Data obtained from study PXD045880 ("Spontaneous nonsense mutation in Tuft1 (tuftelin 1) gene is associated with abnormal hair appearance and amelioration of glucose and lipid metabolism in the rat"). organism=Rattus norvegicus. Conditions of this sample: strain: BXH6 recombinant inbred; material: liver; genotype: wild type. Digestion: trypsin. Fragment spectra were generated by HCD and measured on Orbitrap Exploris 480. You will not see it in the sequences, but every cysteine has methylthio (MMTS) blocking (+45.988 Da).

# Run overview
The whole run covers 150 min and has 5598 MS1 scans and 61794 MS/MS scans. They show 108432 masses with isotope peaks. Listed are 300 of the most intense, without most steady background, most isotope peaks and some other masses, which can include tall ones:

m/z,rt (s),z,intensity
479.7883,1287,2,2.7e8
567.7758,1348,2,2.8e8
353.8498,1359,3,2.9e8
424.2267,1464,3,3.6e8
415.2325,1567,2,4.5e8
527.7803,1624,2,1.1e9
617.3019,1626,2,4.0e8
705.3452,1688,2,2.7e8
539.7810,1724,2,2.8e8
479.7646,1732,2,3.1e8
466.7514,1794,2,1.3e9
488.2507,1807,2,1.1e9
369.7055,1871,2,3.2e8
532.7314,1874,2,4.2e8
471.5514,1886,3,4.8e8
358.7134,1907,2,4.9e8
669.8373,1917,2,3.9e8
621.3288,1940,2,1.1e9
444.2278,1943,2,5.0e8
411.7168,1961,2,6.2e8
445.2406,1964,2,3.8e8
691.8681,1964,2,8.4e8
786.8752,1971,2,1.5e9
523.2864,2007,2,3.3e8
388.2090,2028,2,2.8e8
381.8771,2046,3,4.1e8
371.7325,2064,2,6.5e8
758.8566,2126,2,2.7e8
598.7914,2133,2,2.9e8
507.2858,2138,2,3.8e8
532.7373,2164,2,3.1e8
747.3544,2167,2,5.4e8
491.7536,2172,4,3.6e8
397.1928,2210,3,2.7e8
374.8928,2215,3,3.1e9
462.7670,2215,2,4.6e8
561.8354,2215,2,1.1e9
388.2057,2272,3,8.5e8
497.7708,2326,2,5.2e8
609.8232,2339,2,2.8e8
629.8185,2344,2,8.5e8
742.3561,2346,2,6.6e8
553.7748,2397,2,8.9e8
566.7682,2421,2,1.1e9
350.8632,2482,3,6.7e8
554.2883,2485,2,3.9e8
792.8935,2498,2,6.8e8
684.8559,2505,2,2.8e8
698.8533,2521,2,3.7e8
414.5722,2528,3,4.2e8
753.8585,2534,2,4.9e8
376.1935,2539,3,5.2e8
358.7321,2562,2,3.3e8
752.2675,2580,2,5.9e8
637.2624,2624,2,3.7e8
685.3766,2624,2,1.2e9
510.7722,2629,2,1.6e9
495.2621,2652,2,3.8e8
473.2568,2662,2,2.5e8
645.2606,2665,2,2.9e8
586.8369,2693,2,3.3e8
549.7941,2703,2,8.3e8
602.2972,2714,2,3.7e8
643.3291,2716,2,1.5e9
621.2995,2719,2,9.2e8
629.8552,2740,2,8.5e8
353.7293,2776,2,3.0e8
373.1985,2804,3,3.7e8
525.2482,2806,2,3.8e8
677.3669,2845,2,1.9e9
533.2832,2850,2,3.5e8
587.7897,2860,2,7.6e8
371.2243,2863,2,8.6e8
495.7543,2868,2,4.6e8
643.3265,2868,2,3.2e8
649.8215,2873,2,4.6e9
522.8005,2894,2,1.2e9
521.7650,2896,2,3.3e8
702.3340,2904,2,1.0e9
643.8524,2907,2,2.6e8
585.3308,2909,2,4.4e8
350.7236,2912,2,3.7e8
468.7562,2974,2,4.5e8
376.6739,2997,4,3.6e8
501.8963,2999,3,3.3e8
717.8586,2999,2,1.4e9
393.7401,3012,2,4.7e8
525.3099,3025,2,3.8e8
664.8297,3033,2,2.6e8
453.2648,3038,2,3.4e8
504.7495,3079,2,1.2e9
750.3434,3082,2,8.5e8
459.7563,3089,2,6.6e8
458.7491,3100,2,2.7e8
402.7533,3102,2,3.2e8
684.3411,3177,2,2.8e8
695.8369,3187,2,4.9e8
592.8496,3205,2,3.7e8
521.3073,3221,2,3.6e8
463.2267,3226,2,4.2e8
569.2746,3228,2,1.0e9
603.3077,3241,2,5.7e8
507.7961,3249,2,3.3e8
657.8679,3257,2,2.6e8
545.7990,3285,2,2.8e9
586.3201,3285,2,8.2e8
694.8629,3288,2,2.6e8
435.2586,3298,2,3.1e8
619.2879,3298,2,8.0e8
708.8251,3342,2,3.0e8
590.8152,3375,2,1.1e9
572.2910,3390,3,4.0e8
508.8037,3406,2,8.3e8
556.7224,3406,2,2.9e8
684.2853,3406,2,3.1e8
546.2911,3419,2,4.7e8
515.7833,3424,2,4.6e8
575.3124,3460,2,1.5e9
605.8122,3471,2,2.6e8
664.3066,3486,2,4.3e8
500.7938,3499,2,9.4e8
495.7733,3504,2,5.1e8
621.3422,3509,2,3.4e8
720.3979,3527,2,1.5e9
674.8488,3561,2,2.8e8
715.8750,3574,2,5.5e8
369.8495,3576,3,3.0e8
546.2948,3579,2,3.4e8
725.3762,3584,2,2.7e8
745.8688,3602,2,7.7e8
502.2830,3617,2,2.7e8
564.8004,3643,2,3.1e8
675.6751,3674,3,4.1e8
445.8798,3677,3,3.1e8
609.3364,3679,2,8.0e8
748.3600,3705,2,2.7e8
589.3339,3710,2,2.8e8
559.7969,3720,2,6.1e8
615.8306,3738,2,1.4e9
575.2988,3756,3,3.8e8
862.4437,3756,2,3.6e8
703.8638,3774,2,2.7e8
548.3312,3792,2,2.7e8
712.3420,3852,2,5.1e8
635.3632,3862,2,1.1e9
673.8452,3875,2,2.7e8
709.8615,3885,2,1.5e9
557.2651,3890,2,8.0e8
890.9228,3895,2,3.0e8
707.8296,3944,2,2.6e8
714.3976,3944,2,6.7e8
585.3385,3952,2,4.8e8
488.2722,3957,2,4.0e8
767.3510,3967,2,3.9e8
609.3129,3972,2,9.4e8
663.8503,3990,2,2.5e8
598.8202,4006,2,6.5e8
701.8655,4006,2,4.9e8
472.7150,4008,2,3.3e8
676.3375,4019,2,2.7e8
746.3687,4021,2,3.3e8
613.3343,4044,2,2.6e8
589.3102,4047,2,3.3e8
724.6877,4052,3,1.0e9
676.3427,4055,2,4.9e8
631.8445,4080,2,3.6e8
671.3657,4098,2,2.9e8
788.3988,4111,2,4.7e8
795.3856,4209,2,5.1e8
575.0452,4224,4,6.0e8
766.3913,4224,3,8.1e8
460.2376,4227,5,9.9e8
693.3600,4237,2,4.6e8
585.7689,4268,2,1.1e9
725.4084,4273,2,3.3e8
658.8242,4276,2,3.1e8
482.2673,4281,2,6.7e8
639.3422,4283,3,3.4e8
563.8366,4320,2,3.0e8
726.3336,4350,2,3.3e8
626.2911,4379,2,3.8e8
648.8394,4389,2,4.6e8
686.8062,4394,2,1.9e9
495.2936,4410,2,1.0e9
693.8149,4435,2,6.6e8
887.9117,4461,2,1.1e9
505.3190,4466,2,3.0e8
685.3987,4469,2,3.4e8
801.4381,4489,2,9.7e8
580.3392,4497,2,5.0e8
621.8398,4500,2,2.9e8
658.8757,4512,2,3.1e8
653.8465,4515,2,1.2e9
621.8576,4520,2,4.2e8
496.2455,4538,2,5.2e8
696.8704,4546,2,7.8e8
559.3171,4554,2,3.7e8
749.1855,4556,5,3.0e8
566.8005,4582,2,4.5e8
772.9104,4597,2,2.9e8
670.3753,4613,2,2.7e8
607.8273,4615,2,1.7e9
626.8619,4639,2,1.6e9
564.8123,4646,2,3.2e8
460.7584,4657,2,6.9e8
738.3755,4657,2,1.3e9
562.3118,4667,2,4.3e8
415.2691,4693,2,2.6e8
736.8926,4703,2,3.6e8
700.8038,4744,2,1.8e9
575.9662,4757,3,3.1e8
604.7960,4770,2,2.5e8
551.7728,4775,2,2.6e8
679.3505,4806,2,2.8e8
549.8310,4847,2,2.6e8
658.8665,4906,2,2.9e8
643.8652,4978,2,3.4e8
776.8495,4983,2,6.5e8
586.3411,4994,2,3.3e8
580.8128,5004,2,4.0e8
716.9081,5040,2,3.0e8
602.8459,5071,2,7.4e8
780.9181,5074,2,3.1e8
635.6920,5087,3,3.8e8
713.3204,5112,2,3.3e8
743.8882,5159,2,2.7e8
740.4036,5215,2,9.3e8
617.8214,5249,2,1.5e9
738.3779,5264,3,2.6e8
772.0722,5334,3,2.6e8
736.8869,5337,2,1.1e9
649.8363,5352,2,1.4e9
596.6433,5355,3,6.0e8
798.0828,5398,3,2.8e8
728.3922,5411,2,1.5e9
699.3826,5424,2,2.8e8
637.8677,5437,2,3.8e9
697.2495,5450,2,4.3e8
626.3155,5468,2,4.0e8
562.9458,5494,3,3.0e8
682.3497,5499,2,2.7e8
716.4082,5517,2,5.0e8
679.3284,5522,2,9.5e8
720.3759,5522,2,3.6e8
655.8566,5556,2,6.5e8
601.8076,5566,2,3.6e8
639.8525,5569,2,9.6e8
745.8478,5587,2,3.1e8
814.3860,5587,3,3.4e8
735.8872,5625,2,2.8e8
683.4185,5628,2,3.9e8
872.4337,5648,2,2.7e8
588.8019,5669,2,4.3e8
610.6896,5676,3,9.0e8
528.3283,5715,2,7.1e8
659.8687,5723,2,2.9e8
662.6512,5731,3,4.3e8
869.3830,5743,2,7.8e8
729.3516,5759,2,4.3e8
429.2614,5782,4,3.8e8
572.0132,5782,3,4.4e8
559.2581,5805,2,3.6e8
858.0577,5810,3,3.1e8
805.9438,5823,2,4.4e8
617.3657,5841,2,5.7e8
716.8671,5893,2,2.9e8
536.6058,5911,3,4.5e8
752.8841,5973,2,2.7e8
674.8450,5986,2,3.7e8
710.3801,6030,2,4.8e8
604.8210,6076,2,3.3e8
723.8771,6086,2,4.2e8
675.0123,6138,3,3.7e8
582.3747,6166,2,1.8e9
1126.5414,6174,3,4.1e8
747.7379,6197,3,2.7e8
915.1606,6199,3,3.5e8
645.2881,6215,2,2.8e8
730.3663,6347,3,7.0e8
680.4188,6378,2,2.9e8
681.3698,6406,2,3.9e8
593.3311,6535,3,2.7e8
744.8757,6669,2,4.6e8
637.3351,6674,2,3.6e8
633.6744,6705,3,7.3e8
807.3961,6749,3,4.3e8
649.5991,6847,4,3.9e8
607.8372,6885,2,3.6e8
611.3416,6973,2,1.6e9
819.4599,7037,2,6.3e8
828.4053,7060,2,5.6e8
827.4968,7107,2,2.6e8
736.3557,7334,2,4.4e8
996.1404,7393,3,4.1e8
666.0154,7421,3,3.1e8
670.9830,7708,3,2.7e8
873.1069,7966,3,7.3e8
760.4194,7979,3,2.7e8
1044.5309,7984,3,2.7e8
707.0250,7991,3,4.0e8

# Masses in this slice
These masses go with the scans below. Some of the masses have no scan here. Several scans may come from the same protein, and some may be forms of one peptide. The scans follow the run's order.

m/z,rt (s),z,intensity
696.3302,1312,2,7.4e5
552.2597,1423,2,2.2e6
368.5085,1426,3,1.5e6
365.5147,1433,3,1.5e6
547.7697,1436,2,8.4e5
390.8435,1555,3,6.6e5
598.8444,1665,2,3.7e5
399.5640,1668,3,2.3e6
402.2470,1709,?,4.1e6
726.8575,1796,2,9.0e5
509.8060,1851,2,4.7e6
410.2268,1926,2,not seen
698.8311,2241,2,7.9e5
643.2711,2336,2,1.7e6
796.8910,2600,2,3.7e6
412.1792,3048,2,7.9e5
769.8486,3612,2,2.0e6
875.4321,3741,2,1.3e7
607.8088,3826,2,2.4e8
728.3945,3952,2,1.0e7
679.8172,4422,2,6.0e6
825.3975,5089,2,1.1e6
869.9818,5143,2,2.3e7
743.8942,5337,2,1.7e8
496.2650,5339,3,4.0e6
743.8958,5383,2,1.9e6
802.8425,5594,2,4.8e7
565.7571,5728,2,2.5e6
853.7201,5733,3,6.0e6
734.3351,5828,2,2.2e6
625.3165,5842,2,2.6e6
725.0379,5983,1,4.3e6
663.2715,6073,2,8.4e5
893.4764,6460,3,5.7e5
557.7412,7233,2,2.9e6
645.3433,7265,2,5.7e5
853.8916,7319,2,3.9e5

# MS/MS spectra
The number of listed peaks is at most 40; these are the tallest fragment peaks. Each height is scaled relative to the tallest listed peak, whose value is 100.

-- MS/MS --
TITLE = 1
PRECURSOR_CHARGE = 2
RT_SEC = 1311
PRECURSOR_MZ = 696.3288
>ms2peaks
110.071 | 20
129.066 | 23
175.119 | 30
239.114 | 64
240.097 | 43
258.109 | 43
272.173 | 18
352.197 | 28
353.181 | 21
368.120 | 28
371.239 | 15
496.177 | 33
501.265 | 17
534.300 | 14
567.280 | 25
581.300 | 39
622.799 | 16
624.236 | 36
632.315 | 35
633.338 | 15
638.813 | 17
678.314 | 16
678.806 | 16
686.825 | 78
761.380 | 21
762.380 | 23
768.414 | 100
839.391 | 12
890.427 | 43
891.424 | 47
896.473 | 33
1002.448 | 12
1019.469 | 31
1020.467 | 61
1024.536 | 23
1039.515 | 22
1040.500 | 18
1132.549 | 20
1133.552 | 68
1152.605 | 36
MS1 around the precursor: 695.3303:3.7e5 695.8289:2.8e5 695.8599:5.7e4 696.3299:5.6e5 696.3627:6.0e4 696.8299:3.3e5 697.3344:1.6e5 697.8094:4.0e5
Fragment matches:
175.119,y1
272.173,y2
371.239,y3
534.300,y4
768.414,y6
896.473,y7
1024.536,y8
581.300,y9++
638.813,y10++
368.120,b3
496.177,b4
624.236,b5
110.071,H immonium
Candidate peptides:
#1 DDHQQPHYVPR	99%
Likely co-fragmented peptide: EQLEEEEEAKR, 2+, precursor 695.33. Ions: b2 258.109, y6 761.380, y7 890.427, y8 1019.469, y9 1132.549

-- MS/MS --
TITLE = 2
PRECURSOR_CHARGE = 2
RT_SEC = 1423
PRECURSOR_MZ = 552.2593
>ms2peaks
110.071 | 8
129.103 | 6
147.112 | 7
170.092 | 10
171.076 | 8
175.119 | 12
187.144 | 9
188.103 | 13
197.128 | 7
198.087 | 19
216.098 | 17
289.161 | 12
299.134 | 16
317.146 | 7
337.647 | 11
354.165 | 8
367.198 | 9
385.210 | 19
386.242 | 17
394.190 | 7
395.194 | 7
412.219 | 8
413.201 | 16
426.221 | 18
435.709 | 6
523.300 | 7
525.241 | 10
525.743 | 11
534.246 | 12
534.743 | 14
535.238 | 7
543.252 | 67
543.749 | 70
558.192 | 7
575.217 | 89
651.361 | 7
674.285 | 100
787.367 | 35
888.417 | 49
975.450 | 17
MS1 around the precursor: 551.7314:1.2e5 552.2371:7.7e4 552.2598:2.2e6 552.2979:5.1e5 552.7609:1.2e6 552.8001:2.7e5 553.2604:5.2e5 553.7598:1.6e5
Fragment matches:
175.119,y1
289.161,y2
426.221,y3
575.217,y4
674.285,y5
337.647,y5++
787.367,y6
394.190,y6++
888.417,y7
975.450,y8
216.098,b2
317.146,b3
558.192,y4-NH3
435.709,y7-H2O++
198.087,b2-H2O
299.134,b3-H2O
412.219,b4-H2O
413.201,b4-NH3
188.103,a2
543.252,precursor-H2O++
543.749,precursor-NH3++
110.071,H immonium
Candidate peptides:
#1 QSTIVCHNR	99%

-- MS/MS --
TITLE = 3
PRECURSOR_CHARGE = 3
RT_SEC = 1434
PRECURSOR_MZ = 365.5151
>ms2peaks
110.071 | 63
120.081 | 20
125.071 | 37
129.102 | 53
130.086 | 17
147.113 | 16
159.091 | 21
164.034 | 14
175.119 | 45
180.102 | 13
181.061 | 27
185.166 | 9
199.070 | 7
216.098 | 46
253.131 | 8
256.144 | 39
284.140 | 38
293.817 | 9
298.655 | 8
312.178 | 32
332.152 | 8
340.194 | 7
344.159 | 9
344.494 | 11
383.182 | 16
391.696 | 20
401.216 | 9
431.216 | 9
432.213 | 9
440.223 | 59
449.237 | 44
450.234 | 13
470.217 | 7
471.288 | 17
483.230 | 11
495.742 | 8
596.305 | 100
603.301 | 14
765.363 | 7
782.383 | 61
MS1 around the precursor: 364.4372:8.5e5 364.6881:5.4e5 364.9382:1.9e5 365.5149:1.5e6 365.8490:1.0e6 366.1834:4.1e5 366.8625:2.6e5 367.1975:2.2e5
Fragment matches:
175.119,y1
312.178,y2
449.237,y3
596.305,y4
298.655,y4++
782.383,y5
391.696,y5++
440.223,y6++
293.817,y6+++
216.098,b2
432.213,y3-NH3
765.363,y5-NH3
495.742,y7-NH3++
199.070,b2-NH3
256.144,PW-CO internal
284.140,PW internal
110.071,H immonium
120.081,F immonium
159.091,W immonium
Candidate peptides:
#1 SQPWFHHR	99%

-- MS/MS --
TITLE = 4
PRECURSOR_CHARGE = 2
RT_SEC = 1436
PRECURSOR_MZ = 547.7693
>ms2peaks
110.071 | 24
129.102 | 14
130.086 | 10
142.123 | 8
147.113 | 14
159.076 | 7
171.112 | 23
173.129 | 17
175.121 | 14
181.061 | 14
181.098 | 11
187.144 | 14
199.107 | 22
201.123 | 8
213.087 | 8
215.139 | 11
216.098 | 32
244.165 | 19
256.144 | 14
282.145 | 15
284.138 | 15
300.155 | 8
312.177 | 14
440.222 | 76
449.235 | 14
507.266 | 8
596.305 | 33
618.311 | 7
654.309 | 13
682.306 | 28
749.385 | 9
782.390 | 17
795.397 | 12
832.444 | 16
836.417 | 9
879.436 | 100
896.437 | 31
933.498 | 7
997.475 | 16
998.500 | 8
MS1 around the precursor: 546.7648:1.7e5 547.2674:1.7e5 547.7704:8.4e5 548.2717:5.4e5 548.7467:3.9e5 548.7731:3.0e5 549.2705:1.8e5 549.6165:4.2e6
Same neutral mass as scan 3, in a different charge state and at about the same time. Shared peaks include that scan's b2, y1, y2, y3, y4, y5 and y6++.
Fragment matches:
175.121,y1
312.177,y2
449.235,y3
596.305,y4
782.390,y5
879.436,y6
440.222,y6++
216.098,b2
256.144,PW-CO internal
284.138,PW internal
110.071,H immonium
Candidate peptides:
#1 SQPWFHHR	99%

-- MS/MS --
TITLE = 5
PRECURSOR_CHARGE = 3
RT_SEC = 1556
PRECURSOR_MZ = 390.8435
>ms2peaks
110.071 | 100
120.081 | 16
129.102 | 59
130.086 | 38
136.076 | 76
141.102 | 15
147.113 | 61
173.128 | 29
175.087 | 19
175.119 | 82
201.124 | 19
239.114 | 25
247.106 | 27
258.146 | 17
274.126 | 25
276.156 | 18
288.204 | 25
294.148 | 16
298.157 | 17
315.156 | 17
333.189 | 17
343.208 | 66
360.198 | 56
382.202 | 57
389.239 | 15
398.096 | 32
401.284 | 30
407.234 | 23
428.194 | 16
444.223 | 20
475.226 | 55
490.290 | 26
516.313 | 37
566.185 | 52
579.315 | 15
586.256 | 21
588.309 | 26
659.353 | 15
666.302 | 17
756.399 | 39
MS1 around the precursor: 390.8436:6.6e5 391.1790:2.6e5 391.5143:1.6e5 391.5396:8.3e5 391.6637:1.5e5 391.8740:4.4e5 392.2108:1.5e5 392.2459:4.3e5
Fragment matches:
175.119,y1
360.198,y3
475.226,y4
588.309,y5
756.399,y7
398.096,b3-NH3
566.185,b5-NH3
110.071,H immonium
Candidate peptides:
#1 QCHPALDGQR	99%

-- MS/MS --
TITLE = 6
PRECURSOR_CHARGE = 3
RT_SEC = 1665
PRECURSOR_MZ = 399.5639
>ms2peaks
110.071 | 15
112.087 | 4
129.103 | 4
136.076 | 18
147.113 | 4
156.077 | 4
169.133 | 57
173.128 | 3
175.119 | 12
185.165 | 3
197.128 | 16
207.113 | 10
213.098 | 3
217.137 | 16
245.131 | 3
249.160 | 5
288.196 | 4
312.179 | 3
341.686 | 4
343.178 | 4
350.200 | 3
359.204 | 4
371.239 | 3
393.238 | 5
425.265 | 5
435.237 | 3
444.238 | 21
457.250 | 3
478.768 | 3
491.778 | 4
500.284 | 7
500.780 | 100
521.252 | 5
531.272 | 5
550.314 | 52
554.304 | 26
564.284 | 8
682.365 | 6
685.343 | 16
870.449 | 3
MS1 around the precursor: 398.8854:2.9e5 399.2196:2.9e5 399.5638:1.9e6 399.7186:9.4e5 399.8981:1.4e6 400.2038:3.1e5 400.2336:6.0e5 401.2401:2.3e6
Fragment matches:
175.119,y1
359.204,y3
350.200,y6++
444.238,y8++
500.780,y9++
550.314,y10++
197.128,b2
341.686,y6-NH3++
870.449,y8-NH3
435.237,y8-H2O++
491.778,y9-H2O++
169.133,a2
112.087,R-NH3 immonium
Candidate peptides:
#1 PVLSTPSRPSR	98%

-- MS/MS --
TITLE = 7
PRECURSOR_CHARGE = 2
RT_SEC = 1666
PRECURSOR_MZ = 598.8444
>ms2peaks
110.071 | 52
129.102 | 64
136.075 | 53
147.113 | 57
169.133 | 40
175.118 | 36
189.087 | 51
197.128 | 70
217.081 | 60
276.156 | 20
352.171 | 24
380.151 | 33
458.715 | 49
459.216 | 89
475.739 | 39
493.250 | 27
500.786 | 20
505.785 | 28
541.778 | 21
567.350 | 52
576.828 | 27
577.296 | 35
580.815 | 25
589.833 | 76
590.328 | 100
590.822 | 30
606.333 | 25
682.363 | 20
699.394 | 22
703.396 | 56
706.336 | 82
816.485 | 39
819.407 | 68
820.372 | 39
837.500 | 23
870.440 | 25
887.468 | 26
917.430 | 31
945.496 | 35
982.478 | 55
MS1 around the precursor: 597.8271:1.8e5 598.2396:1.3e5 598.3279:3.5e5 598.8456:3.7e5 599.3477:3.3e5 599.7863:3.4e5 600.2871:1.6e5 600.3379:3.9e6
The same neutral mass as scan 6, at another charge and at about the same time. The peaks in common include that scan's b2, y1 and y9++.
Fragment matches:
175.118,y1
699.394,y6
887.468,y8
500.786,y9++
197.128,b2
682.363,y6-NH3
870.440,y8-NH3
169.133,a2
589.833,precursor-H2O++
590.328,precursor-NH3++
Candidate peptides:
#1 PVLSTPSRPSR	90%

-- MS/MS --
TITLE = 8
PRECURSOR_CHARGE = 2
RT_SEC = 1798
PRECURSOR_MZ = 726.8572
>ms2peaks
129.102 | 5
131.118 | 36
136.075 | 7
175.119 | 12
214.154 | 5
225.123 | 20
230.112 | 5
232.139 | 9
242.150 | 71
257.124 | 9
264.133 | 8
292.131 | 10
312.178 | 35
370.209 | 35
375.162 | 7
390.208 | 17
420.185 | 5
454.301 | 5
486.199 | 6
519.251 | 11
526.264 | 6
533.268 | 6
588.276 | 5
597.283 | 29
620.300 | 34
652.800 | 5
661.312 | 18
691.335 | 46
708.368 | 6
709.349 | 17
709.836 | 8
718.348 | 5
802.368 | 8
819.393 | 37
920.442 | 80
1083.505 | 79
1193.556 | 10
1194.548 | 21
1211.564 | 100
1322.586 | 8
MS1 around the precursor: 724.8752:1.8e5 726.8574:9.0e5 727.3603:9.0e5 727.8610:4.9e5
Fragment matches:
175.119,y1
232.139,y2
390.208,y4
519.251,y5
620.300,y6
691.335,y7
819.393,y8
920.442,y9
1083.505,y10
1211.564,y11
242.150,b2
370.209,b3
533.268,b4
802.368,y8-NH3
1193.556,y11-H2O
1194.548,y11-NH3
597.283,y11-H2O++
1322.586,y12-NH3
661.312,y12-H2O++
225.123,b2-NH3
214.154,a2
718.348,precursor-NH3++
230.112,TQ internal
257.124,QQ internal
264.133,QY-CO internal
292.131,QY internal
420.185,QQY internal
136.075,Y immonium
Candidate peptides:
#1 LQQYTQATESAGR	99%

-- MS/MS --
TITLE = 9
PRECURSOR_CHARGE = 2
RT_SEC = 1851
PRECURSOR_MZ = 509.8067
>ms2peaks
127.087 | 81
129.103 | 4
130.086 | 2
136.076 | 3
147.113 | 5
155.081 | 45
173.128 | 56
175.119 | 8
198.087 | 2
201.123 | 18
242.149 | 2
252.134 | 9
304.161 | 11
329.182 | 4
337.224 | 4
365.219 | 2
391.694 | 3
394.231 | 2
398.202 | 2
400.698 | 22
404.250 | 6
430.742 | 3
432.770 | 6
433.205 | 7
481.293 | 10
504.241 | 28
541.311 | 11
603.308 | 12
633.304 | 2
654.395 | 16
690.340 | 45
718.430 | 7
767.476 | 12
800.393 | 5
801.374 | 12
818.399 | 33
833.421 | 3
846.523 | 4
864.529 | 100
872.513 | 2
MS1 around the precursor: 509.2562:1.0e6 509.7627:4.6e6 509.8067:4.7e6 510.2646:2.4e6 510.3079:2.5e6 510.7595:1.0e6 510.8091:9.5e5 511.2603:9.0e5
Fragment matches:
147.113,y1
404.250,y4
541.311,y5
654.395,y6
767.476,y7
864.529,y8
432.770,y8++
481.293,y9++
155.081,b2
252.134,b3
365.219,b4
129.103,y1-H2O
130.086,y1-NH3
846.523,y8-H2O
127.087,a2
337.224,a4
Candidate peptides:
#1 GPPIIHSGIK	99%
Likely co-fragmented peptide: SLQSVAEER, 2+, precursor 509.76. Ions: y1 175.119, b2 201.123, y2 304.161, b3 329.182, y3 433.205, y4 504.241, y5 603.308, y6 690.340, y7 818.399

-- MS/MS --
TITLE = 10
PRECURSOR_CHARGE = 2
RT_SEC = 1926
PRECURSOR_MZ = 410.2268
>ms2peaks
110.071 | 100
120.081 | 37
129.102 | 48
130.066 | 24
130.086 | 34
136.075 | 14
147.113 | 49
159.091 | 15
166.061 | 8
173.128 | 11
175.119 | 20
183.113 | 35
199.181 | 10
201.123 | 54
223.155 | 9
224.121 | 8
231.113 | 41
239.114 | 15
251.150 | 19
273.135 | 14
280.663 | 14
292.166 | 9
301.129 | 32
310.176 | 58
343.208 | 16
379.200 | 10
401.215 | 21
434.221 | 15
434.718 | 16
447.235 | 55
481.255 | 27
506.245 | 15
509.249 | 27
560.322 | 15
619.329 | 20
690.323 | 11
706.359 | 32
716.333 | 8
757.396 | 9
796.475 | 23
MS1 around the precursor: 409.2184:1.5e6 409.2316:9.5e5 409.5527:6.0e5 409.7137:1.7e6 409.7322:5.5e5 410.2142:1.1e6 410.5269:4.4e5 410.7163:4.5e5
Fragment matches:
147.113,y1
506.245,y4
619.329,y5
706.359,y6
201.123,b2
129.102,y1-H2O
130.086,y1-NH3
183.113,b2-H2O
173.128,a2
Candidate peptides:
#1 LSLTEEK	98%

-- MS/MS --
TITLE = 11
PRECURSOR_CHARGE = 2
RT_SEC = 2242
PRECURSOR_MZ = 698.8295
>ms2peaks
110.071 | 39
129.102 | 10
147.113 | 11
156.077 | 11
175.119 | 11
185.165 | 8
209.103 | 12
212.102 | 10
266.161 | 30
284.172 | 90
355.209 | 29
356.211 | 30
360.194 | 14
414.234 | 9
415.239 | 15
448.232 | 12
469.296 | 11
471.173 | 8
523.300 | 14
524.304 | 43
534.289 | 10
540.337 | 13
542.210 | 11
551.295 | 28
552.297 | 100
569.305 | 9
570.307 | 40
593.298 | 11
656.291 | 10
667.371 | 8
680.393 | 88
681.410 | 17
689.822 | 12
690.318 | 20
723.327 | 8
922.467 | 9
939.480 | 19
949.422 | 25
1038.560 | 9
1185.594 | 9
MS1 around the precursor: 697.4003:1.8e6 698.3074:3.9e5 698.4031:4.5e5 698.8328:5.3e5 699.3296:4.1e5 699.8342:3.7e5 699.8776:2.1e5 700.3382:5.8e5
Fragment matches:
175.119,y1
723.327,y6
949.422,y8
448.232,b4
689.822,precursor-H2O++
690.318,precursor-NH3++
Candidate peptides:
#1 FGSRPEAVTQCR	90%

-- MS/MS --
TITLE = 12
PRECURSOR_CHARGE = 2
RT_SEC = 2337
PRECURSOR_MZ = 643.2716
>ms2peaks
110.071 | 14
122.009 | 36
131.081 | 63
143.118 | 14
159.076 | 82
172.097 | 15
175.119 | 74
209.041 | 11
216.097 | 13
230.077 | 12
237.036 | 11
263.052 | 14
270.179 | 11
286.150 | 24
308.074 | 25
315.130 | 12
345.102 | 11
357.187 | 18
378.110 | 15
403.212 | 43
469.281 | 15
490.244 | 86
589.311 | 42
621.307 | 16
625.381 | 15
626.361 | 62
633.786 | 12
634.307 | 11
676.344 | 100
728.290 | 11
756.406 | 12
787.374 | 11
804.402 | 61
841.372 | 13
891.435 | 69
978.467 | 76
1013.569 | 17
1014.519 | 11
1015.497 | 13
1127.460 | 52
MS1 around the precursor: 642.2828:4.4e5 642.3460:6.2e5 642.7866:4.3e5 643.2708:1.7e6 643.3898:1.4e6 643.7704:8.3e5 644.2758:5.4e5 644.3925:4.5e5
Fragment matches:
175.119,y1
403.212,y3
490.244,y4
589.311,y5
676.344,y6
804.402,y7
891.435,y8
978.467,y9
1127.460,y10
159.076,b2
308.074,b3
787.374,y7-NH3
131.081,a2
209.041,CS-CO internal
216.097,SQ internal
237.036,CS internal
Candidate peptides:
#1 SACSSQSVSPMR	99%

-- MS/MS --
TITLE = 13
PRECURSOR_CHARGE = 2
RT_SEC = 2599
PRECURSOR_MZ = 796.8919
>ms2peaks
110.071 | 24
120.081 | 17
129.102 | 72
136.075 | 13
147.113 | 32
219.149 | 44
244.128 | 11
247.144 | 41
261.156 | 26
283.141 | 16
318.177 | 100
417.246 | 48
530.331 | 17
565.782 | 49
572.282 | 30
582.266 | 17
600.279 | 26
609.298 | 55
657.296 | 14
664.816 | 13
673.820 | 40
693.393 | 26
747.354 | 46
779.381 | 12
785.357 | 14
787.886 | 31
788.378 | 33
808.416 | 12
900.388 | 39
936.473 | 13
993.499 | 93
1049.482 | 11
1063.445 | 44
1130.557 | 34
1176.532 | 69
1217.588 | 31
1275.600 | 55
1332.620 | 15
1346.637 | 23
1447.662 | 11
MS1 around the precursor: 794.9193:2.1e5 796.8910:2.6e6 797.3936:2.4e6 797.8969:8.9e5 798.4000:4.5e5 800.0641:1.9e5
Fragment matches:
147.113,y1
261.156,y2
318.177,y3
417.246,y4
530.331,y5
693.393,y6
808.416,y7
936.473,y8
993.499,y9
1130.557,y10
565.782,y10++
1217.588,y11
609.298,y11++
1346.637,y12
673.820,y12++
747.354,y13++
247.144,b2
600.279,b5
657.296,b6
785.357,b7
900.388,b8
1063.445,b9
1176.532,b10
1275.600,b11
1332.620,b12
129.102,y1-H2O
244.128,y2-NH3
664.816,y12-H2O++
582.266,b5-H2O
219.149,a2
572.282,a5
787.886,precursor-H2O++
788.378,precursor-NH3++
110.071,H immonium
120.081,F immonium
136.075,Y immonium
Candidate peptides:
#1 VFESHGQDYLVGNK	99%

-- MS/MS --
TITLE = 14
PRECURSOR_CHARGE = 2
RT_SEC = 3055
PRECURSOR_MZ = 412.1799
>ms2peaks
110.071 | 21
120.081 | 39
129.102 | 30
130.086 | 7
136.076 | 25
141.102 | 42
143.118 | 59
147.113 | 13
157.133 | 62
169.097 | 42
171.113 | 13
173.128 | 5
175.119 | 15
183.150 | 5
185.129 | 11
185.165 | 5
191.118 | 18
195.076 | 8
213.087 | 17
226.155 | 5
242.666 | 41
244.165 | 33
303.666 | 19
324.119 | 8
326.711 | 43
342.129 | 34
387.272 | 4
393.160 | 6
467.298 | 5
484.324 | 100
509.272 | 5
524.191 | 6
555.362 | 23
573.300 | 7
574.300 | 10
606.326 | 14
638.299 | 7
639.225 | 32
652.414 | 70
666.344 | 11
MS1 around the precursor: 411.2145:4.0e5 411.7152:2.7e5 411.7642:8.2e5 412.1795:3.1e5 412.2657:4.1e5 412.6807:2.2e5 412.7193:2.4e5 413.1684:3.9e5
Fragment matches:
147.113,y1
244.165,y2
393.160,y3
639.225,y5
185.129,b2
129.102,y1-H2O
130.086,y1-NH3
226.155,y2-H2O
157.133,a2
Candidate peptides:
#1 AIDMCPK	95%

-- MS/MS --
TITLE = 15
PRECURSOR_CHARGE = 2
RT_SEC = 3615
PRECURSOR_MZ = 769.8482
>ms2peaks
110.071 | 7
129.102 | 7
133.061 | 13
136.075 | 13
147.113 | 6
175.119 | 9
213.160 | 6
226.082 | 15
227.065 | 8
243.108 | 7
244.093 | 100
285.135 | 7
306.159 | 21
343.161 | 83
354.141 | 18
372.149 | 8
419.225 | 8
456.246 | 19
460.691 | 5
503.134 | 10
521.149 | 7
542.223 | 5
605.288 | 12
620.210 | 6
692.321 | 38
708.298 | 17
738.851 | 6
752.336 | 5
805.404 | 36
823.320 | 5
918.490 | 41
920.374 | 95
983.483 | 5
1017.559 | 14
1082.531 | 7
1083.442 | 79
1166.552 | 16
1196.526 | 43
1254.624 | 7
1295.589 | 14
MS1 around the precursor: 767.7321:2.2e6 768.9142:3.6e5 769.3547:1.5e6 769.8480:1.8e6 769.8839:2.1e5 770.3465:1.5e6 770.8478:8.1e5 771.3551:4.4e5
Fragment matches:
175.119,y1
306.159,y2
708.298,y6
823.320,y7
920.374,y8
460.691,y8++
1083.442,y9
542.223,y9++
1196.526,y10
1295.589,y11
244.093,b2
343.161,b3
456.246,b4
226.082,b2-H2O
227.065,b2-NH3
213.160,VI internal
136.075,Y immonium
Candidate peptides:
#1 DQVIYPDSAEDMR	99%

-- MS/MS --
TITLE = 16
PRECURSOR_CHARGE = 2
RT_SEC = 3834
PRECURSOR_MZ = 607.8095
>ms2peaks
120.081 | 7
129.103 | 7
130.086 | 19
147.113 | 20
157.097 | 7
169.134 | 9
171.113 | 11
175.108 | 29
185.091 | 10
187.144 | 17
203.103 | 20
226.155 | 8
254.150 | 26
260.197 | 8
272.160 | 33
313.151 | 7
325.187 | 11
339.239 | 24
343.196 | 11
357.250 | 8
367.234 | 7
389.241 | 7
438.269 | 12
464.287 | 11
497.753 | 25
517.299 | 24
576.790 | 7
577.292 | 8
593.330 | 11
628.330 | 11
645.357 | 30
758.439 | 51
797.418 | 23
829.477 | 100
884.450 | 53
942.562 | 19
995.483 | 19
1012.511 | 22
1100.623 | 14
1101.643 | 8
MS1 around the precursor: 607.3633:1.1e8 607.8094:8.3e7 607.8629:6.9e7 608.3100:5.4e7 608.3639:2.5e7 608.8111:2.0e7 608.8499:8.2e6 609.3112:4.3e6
Fragment matches:
147.113,y1
260.197,y2
464.287,y4
593.330,y5
797.418,y7
884.450,y8
1012.511,y9
203.103,b2
129.103,y1-H2O
130.086,y1-NH3
995.483,y9-NH3
497.753,y9-H2O++
185.091,b2-H2O
313.151,b3-H2O
175.108,a2
120.081,F immonium
Candidate peptides:
#1 TTQSGFEGFIK	99%

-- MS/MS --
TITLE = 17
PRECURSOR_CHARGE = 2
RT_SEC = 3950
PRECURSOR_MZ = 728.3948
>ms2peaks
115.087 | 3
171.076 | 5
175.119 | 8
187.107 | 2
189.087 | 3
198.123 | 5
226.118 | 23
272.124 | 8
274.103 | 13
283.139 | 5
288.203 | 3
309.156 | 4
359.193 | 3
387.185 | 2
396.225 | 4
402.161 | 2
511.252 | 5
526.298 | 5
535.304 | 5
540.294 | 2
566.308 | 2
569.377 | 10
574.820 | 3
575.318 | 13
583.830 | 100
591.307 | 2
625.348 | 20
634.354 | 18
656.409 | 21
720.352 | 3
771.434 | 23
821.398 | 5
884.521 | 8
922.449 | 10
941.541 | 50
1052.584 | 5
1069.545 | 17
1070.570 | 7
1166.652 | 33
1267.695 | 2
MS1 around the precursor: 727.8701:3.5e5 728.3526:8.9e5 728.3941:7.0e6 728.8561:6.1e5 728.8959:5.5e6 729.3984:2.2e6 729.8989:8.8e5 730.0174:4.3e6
Fragment matches:
175.119,y1
288.203,y2
569.377,y5
656.409,y6
771.434,y7
884.521,y8
941.541,y9
535.304,y10++
1166.652,y11
583.830,y11++
1267.695,y12
634.354,y12++
189.087,b2
387.185,b4
526.298,y10-H2O++
574.820,y11-H2O++
575.318,y11-NH3++
625.348,y12-H2O++
171.076,b2-H2O
272.124,b3-H2O
359.193,a4
198.123,PQ-CO internal
226.118,PQ internal
283.139,PQG internal
396.225,PQGL internal
511.252,PQGLD internal
Candidate peptides:
#1 TSTPQGLDSPALLR	99%

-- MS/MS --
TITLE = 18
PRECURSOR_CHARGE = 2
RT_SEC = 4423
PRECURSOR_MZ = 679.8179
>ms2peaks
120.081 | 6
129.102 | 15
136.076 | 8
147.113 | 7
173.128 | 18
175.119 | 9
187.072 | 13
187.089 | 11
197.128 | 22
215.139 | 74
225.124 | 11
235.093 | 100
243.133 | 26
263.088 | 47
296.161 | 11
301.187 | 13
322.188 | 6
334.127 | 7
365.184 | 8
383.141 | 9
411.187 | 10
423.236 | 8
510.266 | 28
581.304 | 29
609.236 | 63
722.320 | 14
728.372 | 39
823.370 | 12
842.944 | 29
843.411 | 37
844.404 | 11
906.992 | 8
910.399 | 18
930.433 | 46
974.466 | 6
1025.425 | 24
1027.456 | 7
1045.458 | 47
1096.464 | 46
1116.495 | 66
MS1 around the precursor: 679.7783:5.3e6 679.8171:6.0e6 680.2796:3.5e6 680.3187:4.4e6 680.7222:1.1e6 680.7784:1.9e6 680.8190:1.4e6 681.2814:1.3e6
Fragment matches:
175.119,y1
322.188,y2
423.236,y3
510.266,y4
581.304,y5
728.372,y6
930.433,y8
1045.458,y9
1116.495,y10
243.133,b2
1027.456,y9-H2O
225.124,b2-H2O
296.161,b3-H2O
411.187,b4-H2O
215.139,a2
187.072,AD internal
120.081,F immonium
Candidate peptides:
#1 ELADSDFASTFR	99%

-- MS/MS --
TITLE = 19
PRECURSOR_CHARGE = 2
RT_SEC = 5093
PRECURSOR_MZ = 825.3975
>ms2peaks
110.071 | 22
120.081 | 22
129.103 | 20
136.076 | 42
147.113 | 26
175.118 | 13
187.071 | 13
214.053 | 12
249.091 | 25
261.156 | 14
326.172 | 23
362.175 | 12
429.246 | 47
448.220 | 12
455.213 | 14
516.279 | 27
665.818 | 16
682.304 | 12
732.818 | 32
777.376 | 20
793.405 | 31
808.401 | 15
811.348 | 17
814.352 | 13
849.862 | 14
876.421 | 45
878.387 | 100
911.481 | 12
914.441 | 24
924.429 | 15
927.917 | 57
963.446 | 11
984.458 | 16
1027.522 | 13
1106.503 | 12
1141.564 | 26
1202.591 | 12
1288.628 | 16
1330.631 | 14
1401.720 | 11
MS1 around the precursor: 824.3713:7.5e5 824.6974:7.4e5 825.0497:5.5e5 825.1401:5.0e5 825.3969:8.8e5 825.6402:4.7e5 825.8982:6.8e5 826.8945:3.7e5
Fragment matches:
147.113,y1
448.220,y3
777.376,y6
914.441,y7
1027.522,y8
1141.564,y9
1288.628,y10
1401.720,y11
249.091,b2
362.175,b3
1202.591,b10
129.103,y1-H2O
793.405,precursor-CH4SO++
110.071,H immonium
120.081,F immonium
Candidate peptides:
#1 TM(ox)LFNIHSLEWDK	90%

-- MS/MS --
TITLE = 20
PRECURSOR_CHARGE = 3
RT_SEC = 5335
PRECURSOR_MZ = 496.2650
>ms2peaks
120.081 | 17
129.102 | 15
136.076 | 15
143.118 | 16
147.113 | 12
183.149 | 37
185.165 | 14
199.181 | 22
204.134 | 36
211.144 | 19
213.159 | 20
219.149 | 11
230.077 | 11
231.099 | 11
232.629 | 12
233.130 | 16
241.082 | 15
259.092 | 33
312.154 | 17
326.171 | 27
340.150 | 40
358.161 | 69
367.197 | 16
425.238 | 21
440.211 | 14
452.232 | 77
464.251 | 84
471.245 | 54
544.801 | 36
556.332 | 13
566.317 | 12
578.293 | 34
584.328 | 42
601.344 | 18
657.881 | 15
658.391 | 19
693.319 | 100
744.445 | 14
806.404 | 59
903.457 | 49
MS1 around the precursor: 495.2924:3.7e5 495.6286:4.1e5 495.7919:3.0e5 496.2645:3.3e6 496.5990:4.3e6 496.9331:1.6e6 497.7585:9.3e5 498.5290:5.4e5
Fragment matches:
147.113,y1
204.134,y2
367.197,y3
464.251,y4
232.629,y4++
578.293,y5
693.319,y6
806.404,y7
903.457,y8
452.232,y8++
259.092,b2
358.161,b3
471.245,b4
584.328,b5
129.102,y1-H2O
241.082,b2-H2O
340.150,b3-H2O
566.317,b5-H2O
231.099,a2
556.332,a5
183.149,LP-CO internal
185.165,VL-CO internal
211.144,LP internal
213.159,VL internal
230.077,DN internal
326.171,PLD internal
440.211,PLDN internal
136.076,Y immonium
Candidate peptides:
#1 EEVLLPLDNPYGK	99%

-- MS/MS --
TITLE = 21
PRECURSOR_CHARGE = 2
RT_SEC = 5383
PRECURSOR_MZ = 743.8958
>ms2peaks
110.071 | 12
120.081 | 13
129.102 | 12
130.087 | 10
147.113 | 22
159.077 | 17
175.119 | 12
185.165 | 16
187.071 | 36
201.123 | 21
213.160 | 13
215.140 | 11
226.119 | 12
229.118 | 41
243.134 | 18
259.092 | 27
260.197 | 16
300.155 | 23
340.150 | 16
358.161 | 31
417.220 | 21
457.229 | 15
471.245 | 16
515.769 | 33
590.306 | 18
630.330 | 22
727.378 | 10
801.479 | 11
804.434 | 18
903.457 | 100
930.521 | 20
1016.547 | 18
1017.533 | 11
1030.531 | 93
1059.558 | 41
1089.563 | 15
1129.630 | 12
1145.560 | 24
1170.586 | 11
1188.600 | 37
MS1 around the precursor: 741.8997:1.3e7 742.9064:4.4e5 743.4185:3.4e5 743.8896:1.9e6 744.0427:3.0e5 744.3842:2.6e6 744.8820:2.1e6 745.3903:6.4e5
Same neutral mass as scan 20, in a different charge state. The peaks in common include scan 20's b2, b3, b4, y1 and y8.
Fragment matches:
147.113,y1
903.457,y8
1016.547,y9
1129.630,y10
259.092,b2
358.161,b3
471.245,b4
129.102,y1-H2O
130.087,y1-NH3
340.150,b3-H2O
Candidate peptides:
#1 EEVLLPLDNPYGK	90%
Likely co-fragmented peptide: LDIDPETITWQR, 2+, precursor 743.88. Ions: y1 175.119, b2 229.118, b4 457.229, y4 590.306, y6 804.434, y8 1030.531, y9 1145.560

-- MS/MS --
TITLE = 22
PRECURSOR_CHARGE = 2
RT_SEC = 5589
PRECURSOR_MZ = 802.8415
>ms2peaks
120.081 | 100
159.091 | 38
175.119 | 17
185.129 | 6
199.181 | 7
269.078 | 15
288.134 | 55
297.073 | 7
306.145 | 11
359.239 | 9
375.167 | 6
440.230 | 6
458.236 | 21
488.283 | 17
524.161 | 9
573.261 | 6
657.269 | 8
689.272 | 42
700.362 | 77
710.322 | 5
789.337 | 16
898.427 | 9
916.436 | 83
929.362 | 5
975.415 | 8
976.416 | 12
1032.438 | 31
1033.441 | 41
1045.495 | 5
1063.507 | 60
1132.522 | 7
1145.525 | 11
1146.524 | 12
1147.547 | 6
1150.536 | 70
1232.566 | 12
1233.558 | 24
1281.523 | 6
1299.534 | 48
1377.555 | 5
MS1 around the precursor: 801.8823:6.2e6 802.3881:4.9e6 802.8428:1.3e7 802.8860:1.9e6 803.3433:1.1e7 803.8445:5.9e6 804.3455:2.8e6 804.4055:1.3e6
Fragment matches:
175.119,y1
359.239,y3
488.283,y4
700.362,y6
916.436,y8
1063.507,y9
1150.536,y10
1299.534,y11
306.145,b3
898.427,y8-H2O
1045.495,y9-H2O
1132.522,y10-H2O
1281.523,y11-H2O
288.134,b3-H2O
524.161,b5-H2O
269.078,FC-CO internal
297.073,FC internal
120.081,F immonium
Candidate peptides:
#1 GTFCSFDTPDEAIR	99%
Likely co-fragmented peptide: LAWSLGWSEDGPER, 2+, precursor 801.88. Ions: b2 185.129, b4 458.236, y5 573.261, y7 789.337, y8 975.415, y9 1032.438, b10 1145.525

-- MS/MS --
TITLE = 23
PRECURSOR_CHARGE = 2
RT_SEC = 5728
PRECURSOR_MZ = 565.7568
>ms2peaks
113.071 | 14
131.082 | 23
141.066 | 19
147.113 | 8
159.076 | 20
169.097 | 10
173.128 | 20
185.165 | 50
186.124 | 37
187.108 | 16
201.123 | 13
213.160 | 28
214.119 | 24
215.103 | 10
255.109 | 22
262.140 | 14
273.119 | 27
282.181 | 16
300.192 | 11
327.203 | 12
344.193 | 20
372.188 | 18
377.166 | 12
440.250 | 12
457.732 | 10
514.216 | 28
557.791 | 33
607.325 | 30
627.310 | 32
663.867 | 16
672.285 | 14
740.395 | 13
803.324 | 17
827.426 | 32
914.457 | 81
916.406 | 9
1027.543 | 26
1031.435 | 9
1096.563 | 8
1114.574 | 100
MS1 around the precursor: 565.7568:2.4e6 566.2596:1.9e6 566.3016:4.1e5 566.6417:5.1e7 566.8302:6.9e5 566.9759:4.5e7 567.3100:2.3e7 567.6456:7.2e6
Fragment matches:
147.113,y1
672.285,y5
803.324,y6
916.406,y7
1031.435,y8
215.103,b2
187.108,a2
300.192,a3
Candidate peptides:
#1 VDIMTFCQK	90%

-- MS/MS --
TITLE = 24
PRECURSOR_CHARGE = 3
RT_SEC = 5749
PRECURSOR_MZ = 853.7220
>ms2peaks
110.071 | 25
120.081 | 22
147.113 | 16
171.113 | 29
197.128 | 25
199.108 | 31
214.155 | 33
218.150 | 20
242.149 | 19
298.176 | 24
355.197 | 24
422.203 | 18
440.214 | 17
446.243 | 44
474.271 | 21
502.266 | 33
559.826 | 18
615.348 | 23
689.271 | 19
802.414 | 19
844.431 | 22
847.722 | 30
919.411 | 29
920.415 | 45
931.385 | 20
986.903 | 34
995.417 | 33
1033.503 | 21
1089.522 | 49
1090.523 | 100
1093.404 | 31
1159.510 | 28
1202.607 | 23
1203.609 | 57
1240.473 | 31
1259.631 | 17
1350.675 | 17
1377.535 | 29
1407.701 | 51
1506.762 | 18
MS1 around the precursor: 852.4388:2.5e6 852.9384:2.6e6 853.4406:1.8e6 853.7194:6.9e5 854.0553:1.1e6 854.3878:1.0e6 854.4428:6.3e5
Fragment matches:
1093.404,y8
1240.473,y9
1377.535,y10
689.271,y10++
931.385,y15++
995.417,y16++
1159.510,y19++
242.149,b2
986.903,y16-NH3++
440.214,b4-NH3
214.155,a2
847.722,precursor-H2O+++
110.071,H immonium
120.081,F immonium
Candidate peptides:
#1 QLNTIQNAEAVHFFCNYEESR	90%

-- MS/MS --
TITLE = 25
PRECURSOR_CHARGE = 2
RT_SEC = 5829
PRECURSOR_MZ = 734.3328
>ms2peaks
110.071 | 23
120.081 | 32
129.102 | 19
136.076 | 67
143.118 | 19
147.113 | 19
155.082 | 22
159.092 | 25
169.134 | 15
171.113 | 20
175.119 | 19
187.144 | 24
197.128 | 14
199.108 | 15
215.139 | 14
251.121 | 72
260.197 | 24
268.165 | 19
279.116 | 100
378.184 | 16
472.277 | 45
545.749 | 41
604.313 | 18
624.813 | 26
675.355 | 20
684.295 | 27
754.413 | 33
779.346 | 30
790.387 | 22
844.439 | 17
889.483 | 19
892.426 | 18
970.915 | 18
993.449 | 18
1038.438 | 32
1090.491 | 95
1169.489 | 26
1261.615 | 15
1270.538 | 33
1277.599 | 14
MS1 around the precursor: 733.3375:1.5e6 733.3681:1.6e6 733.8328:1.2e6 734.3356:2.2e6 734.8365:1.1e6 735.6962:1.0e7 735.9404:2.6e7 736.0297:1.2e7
Fragment matches:
147.113,y1
260.197,y2
472.277,y4
844.439,y8
1090.491,y10
545.749,y10++
279.116,b2
378.184,b3
129.102,y1-H2O
251.121,a2
169.134,VP-CO internal
197.128,VP internal
120.081,F immonium
Candidate peptides:
#1 MFVPCGESVPDLK	90%

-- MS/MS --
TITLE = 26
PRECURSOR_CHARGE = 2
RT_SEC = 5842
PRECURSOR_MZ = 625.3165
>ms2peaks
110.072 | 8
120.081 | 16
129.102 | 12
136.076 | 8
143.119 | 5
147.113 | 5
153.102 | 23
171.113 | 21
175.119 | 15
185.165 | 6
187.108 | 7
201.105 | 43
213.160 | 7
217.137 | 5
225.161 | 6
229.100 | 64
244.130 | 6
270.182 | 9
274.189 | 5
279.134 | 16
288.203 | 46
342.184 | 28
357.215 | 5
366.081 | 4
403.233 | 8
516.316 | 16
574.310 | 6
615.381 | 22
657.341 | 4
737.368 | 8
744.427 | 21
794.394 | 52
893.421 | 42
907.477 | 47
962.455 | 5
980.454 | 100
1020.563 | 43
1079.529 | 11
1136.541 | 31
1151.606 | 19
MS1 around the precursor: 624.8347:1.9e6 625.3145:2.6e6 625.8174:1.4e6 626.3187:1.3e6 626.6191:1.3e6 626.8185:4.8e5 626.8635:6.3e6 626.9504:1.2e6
Fragment matches:
175.119,y1
288.203,y2
403.233,y3
516.316,y4
615.381,y5
744.427,y6
893.421,y7
980.454,y8
1079.529,y9
1136.541,y10
171.113,b2
270.182,b3
357.215,b4
962.455,y8-H2O
153.102,b2-H2O
143.119,a2
185.165,VI-CO internal
187.108,VS internal
213.160,VI internal
244.130,GVS internal
366.081,SCE internal
Candidate peptides:
#1 LGVSCEVIDLR	99%

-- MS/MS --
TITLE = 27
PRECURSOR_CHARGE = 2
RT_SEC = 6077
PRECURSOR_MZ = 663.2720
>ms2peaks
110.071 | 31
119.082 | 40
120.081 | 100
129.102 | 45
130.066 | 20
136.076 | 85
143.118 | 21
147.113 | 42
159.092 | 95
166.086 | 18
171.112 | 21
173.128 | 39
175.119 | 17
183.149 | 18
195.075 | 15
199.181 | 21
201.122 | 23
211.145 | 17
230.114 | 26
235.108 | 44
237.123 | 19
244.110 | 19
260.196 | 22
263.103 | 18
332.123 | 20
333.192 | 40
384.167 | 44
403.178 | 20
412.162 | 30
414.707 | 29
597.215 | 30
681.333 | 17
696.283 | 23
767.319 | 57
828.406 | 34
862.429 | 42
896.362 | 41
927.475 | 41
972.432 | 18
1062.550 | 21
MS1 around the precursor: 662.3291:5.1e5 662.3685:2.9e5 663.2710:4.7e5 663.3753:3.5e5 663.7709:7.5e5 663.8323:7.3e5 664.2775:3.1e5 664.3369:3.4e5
Fragment matches:
147.113,y1
333.192,y2
597.215,y4
696.283,y5
767.319,y6
384.167,y6++
896.362,y7
129.102,y1-H2O
412.162,b4-H2O
159.092,W immonium
Candidate peptides:
#1 EGGWEAVCDWK	99%

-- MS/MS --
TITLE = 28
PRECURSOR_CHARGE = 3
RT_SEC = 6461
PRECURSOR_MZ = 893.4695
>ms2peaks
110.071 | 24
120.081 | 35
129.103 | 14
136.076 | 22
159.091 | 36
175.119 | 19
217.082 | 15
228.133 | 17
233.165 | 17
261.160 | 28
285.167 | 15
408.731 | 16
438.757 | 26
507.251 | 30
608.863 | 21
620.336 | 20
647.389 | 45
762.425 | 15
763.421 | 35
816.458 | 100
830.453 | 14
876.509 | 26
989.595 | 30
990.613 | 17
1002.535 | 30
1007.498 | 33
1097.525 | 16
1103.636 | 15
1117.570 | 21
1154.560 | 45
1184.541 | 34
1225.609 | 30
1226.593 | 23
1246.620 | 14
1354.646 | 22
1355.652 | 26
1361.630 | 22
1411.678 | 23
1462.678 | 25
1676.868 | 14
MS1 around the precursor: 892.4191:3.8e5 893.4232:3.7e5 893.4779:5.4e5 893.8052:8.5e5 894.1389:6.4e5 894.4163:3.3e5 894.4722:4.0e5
Fragment matches:
175.119,y1
507.251,y5
620.336,y6
816.458,y8
408.731,y8++
1002.535,y9
1117.570,y10
1246.620,y11
1361.630,y12
1462.678,y13
285.167,b2
763.421,b7
876.509,b8
438.757,b8++
989.595,b9
1103.636,b10
608.863,b11++
1676.868,b15
228.133,NL internal
159.091,W immonium
Candidate peptides:
#1 RQPPVANLINLTDEDWPVLSSGTR	99%
Likely co-fragmented peptide: TDLTEAFNMDPVYLR, 2+, precursor 892.93. Ions: b2 217.082, y5 647.389, y8 1007.498, y9 1154.560, y10 1225.609, y11 1354.646

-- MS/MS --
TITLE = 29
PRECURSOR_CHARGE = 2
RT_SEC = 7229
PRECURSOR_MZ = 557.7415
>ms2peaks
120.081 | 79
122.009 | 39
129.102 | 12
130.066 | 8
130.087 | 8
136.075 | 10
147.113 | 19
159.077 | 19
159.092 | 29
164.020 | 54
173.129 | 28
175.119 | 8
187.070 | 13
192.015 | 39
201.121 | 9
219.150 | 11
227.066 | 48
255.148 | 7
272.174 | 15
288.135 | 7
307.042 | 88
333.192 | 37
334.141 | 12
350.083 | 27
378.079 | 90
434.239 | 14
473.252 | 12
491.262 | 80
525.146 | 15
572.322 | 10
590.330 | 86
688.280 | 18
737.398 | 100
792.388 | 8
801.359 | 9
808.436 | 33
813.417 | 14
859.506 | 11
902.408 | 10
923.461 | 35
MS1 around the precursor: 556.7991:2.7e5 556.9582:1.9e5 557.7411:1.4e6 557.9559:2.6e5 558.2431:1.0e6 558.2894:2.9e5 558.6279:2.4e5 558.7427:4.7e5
Fragment matches:
147.113,y1
333.192,y2
434.239,y3
491.262,y4
590.330,y5
737.398,y6
808.436,y7
923.461,y8
192.015,b1
307.042,b2
378.079,b3
525.146,b4
129.102,y1-H2O
130.087,y1-NH3
473.252,y4-H2O
572.322,y5-H2O
164.020,a1
350.083,a3
159.077,GT internal
187.070,DA internal
288.135,TW internal
334.141,DAF internal
120.081,F immonium
159.092,W immonium
Candidate peptides:
#1 (ac)-CDAFVGTWK	99%

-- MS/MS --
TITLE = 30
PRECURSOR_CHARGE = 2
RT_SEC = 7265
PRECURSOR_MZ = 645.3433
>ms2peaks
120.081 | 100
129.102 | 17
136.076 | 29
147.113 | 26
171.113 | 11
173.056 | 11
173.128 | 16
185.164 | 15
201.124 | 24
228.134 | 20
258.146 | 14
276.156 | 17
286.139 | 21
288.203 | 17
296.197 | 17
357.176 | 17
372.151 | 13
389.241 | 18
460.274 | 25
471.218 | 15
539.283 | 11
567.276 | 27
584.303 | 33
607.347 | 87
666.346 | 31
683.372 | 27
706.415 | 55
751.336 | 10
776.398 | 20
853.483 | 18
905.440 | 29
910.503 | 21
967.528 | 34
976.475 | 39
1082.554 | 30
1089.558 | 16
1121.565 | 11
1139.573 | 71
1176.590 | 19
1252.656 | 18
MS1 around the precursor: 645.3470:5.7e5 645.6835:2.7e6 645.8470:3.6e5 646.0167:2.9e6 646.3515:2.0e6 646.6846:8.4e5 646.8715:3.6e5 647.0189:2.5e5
Fragment matches:
288.203,y2
776.398,y6
905.440,y7
976.475,y8
1089.558,y9
1176.590,y10
201.124,b2
296.197,b3-H2O
173.128,a2
Candidate peptides:
#1 ISLAEMLEDLR	99%

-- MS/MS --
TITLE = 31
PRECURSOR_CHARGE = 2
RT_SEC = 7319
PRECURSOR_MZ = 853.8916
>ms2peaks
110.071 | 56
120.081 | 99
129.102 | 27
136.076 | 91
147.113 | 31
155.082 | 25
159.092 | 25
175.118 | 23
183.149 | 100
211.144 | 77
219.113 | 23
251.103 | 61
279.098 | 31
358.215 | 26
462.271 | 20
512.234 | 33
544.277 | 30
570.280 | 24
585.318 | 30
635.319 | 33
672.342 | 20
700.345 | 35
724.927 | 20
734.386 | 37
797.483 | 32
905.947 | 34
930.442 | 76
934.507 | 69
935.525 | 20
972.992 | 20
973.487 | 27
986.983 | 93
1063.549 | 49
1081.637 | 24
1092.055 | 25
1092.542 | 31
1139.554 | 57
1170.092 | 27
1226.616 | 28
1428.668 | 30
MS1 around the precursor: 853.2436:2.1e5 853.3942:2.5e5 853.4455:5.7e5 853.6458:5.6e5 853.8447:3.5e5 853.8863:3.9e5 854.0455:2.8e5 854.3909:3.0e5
Fragment matches:
175.118,y1
635.319,y5
734.386,y6
934.507,y8
1063.549,y9
1226.616,y10
1428.668,y12
279.098,b2
358.215,y3-NH3
251.103,a2
136.076,Y immonium
Candidate peptides:
#1 DYSDYESLVEMISR	90%

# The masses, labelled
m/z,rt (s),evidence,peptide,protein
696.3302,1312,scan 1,DDHQQPHYVPR,Sec16b
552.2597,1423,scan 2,QSTIVCHNR,Ddb1
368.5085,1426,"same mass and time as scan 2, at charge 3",QSTIVCHNR,Ddb1
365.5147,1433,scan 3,SQPWFHHR,Grb14
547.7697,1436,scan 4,SQPWFHHR,Grb14
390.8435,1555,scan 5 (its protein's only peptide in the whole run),QCHPALDGQR,Igfbp4 (rests on one peptide)
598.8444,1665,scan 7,PVLSTPSRPSR,Abcd1
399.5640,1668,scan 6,PVLSTPSRPSR,Abcd1
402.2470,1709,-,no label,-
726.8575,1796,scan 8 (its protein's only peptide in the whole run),LQQYTQATESAGR,Lsp1 (rests on one peptide)
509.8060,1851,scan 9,GPPIIHSGIK,Uox
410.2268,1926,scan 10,LSLTEEK,Abcd1
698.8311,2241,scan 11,FGSRPEAVTQCR,Lima1
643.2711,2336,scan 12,SACSSQSVSPMR,Grb14
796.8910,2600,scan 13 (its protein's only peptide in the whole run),VFESHGQDYLVGNK,Gsta6 (rests on one peptide)
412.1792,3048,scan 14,AIDMCPK,Dnajc7
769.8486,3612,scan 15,DQVIYPDSAEDMR,Abcd1
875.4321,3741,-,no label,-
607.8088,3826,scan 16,TTQSGFEGFIK,Uox
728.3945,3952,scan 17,TSTPQGLDSPALLR,Ddi2
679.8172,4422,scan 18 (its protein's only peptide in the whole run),ELADSDFASTFR,Cops7a (rests on one peptide)
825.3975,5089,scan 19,TM(ox)LFNIHSLEWDK,Gk
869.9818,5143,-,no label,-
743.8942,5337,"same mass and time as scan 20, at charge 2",EEVLLPLDNPYGK,Uox
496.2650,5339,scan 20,EEVLLPLDNPYGK,Uox
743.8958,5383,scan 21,EEVLLPLDNPYGK,Uox
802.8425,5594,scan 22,GTFCSFDTPDEAIR,Abat
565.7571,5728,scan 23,VDIMTFCQK,Sec16b
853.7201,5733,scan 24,QLNTIQNAEAVHFFCNYEESR,Abat
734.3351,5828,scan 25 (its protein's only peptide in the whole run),MFVPCGESVPDLK,Proteasome assembly chaperone 2 (A6IXV8) (rests on one peptide)
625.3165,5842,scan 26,LGVSCEVIDLR,Bckdhb
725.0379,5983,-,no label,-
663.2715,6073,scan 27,EGGWEAVCDWK,Abcd1
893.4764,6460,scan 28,RQPPVANLINLTDEDWPVLSSGTR,Sec16b
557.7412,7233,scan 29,(ac)-CDAFVGTWK,Fabp4
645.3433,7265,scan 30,ISLAEMLEDLR,Nmd3
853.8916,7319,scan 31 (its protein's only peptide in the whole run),DYSDYESLVEMISR,Mtrf1l (rests on one peptide)

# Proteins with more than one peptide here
- Scans 1, 23 and 28: 3 peptides of Protein transport protein Sec16B (Sec16b, Q75N33). These scans cover residues 59-69, 331-339 and 393-416 of its 1057 residues.
- Scans 3, 4 and 12: 2 peptides of Growth factor receptor-bound protein 14 (Grb14, O88900). These scans cover residues 356-367 and 434-441 of its 538 residues.
- Scans 6, 7, 10, 15 and 27: 4 peptides of ATP-binding cassette sub-family D member 1 (Abcd1, D3ZHR2). These scans cover residues 2-12, 556-568, 593-603 and 691-697 of its 737 residues.
- Scans 9, 16, 20 and 21: 3 peptides of Uricase (Uox, P09118). These scans cover residues 149-158, 165-175 and 278-290 of its 303 residues.
- Scans 22 and 24: 2 peptides of 4-aminobutyrate aminotransferase, mitochondrial (Abat, P50554). These scans cover residues 61-81 and 437-450 of its 500 residues.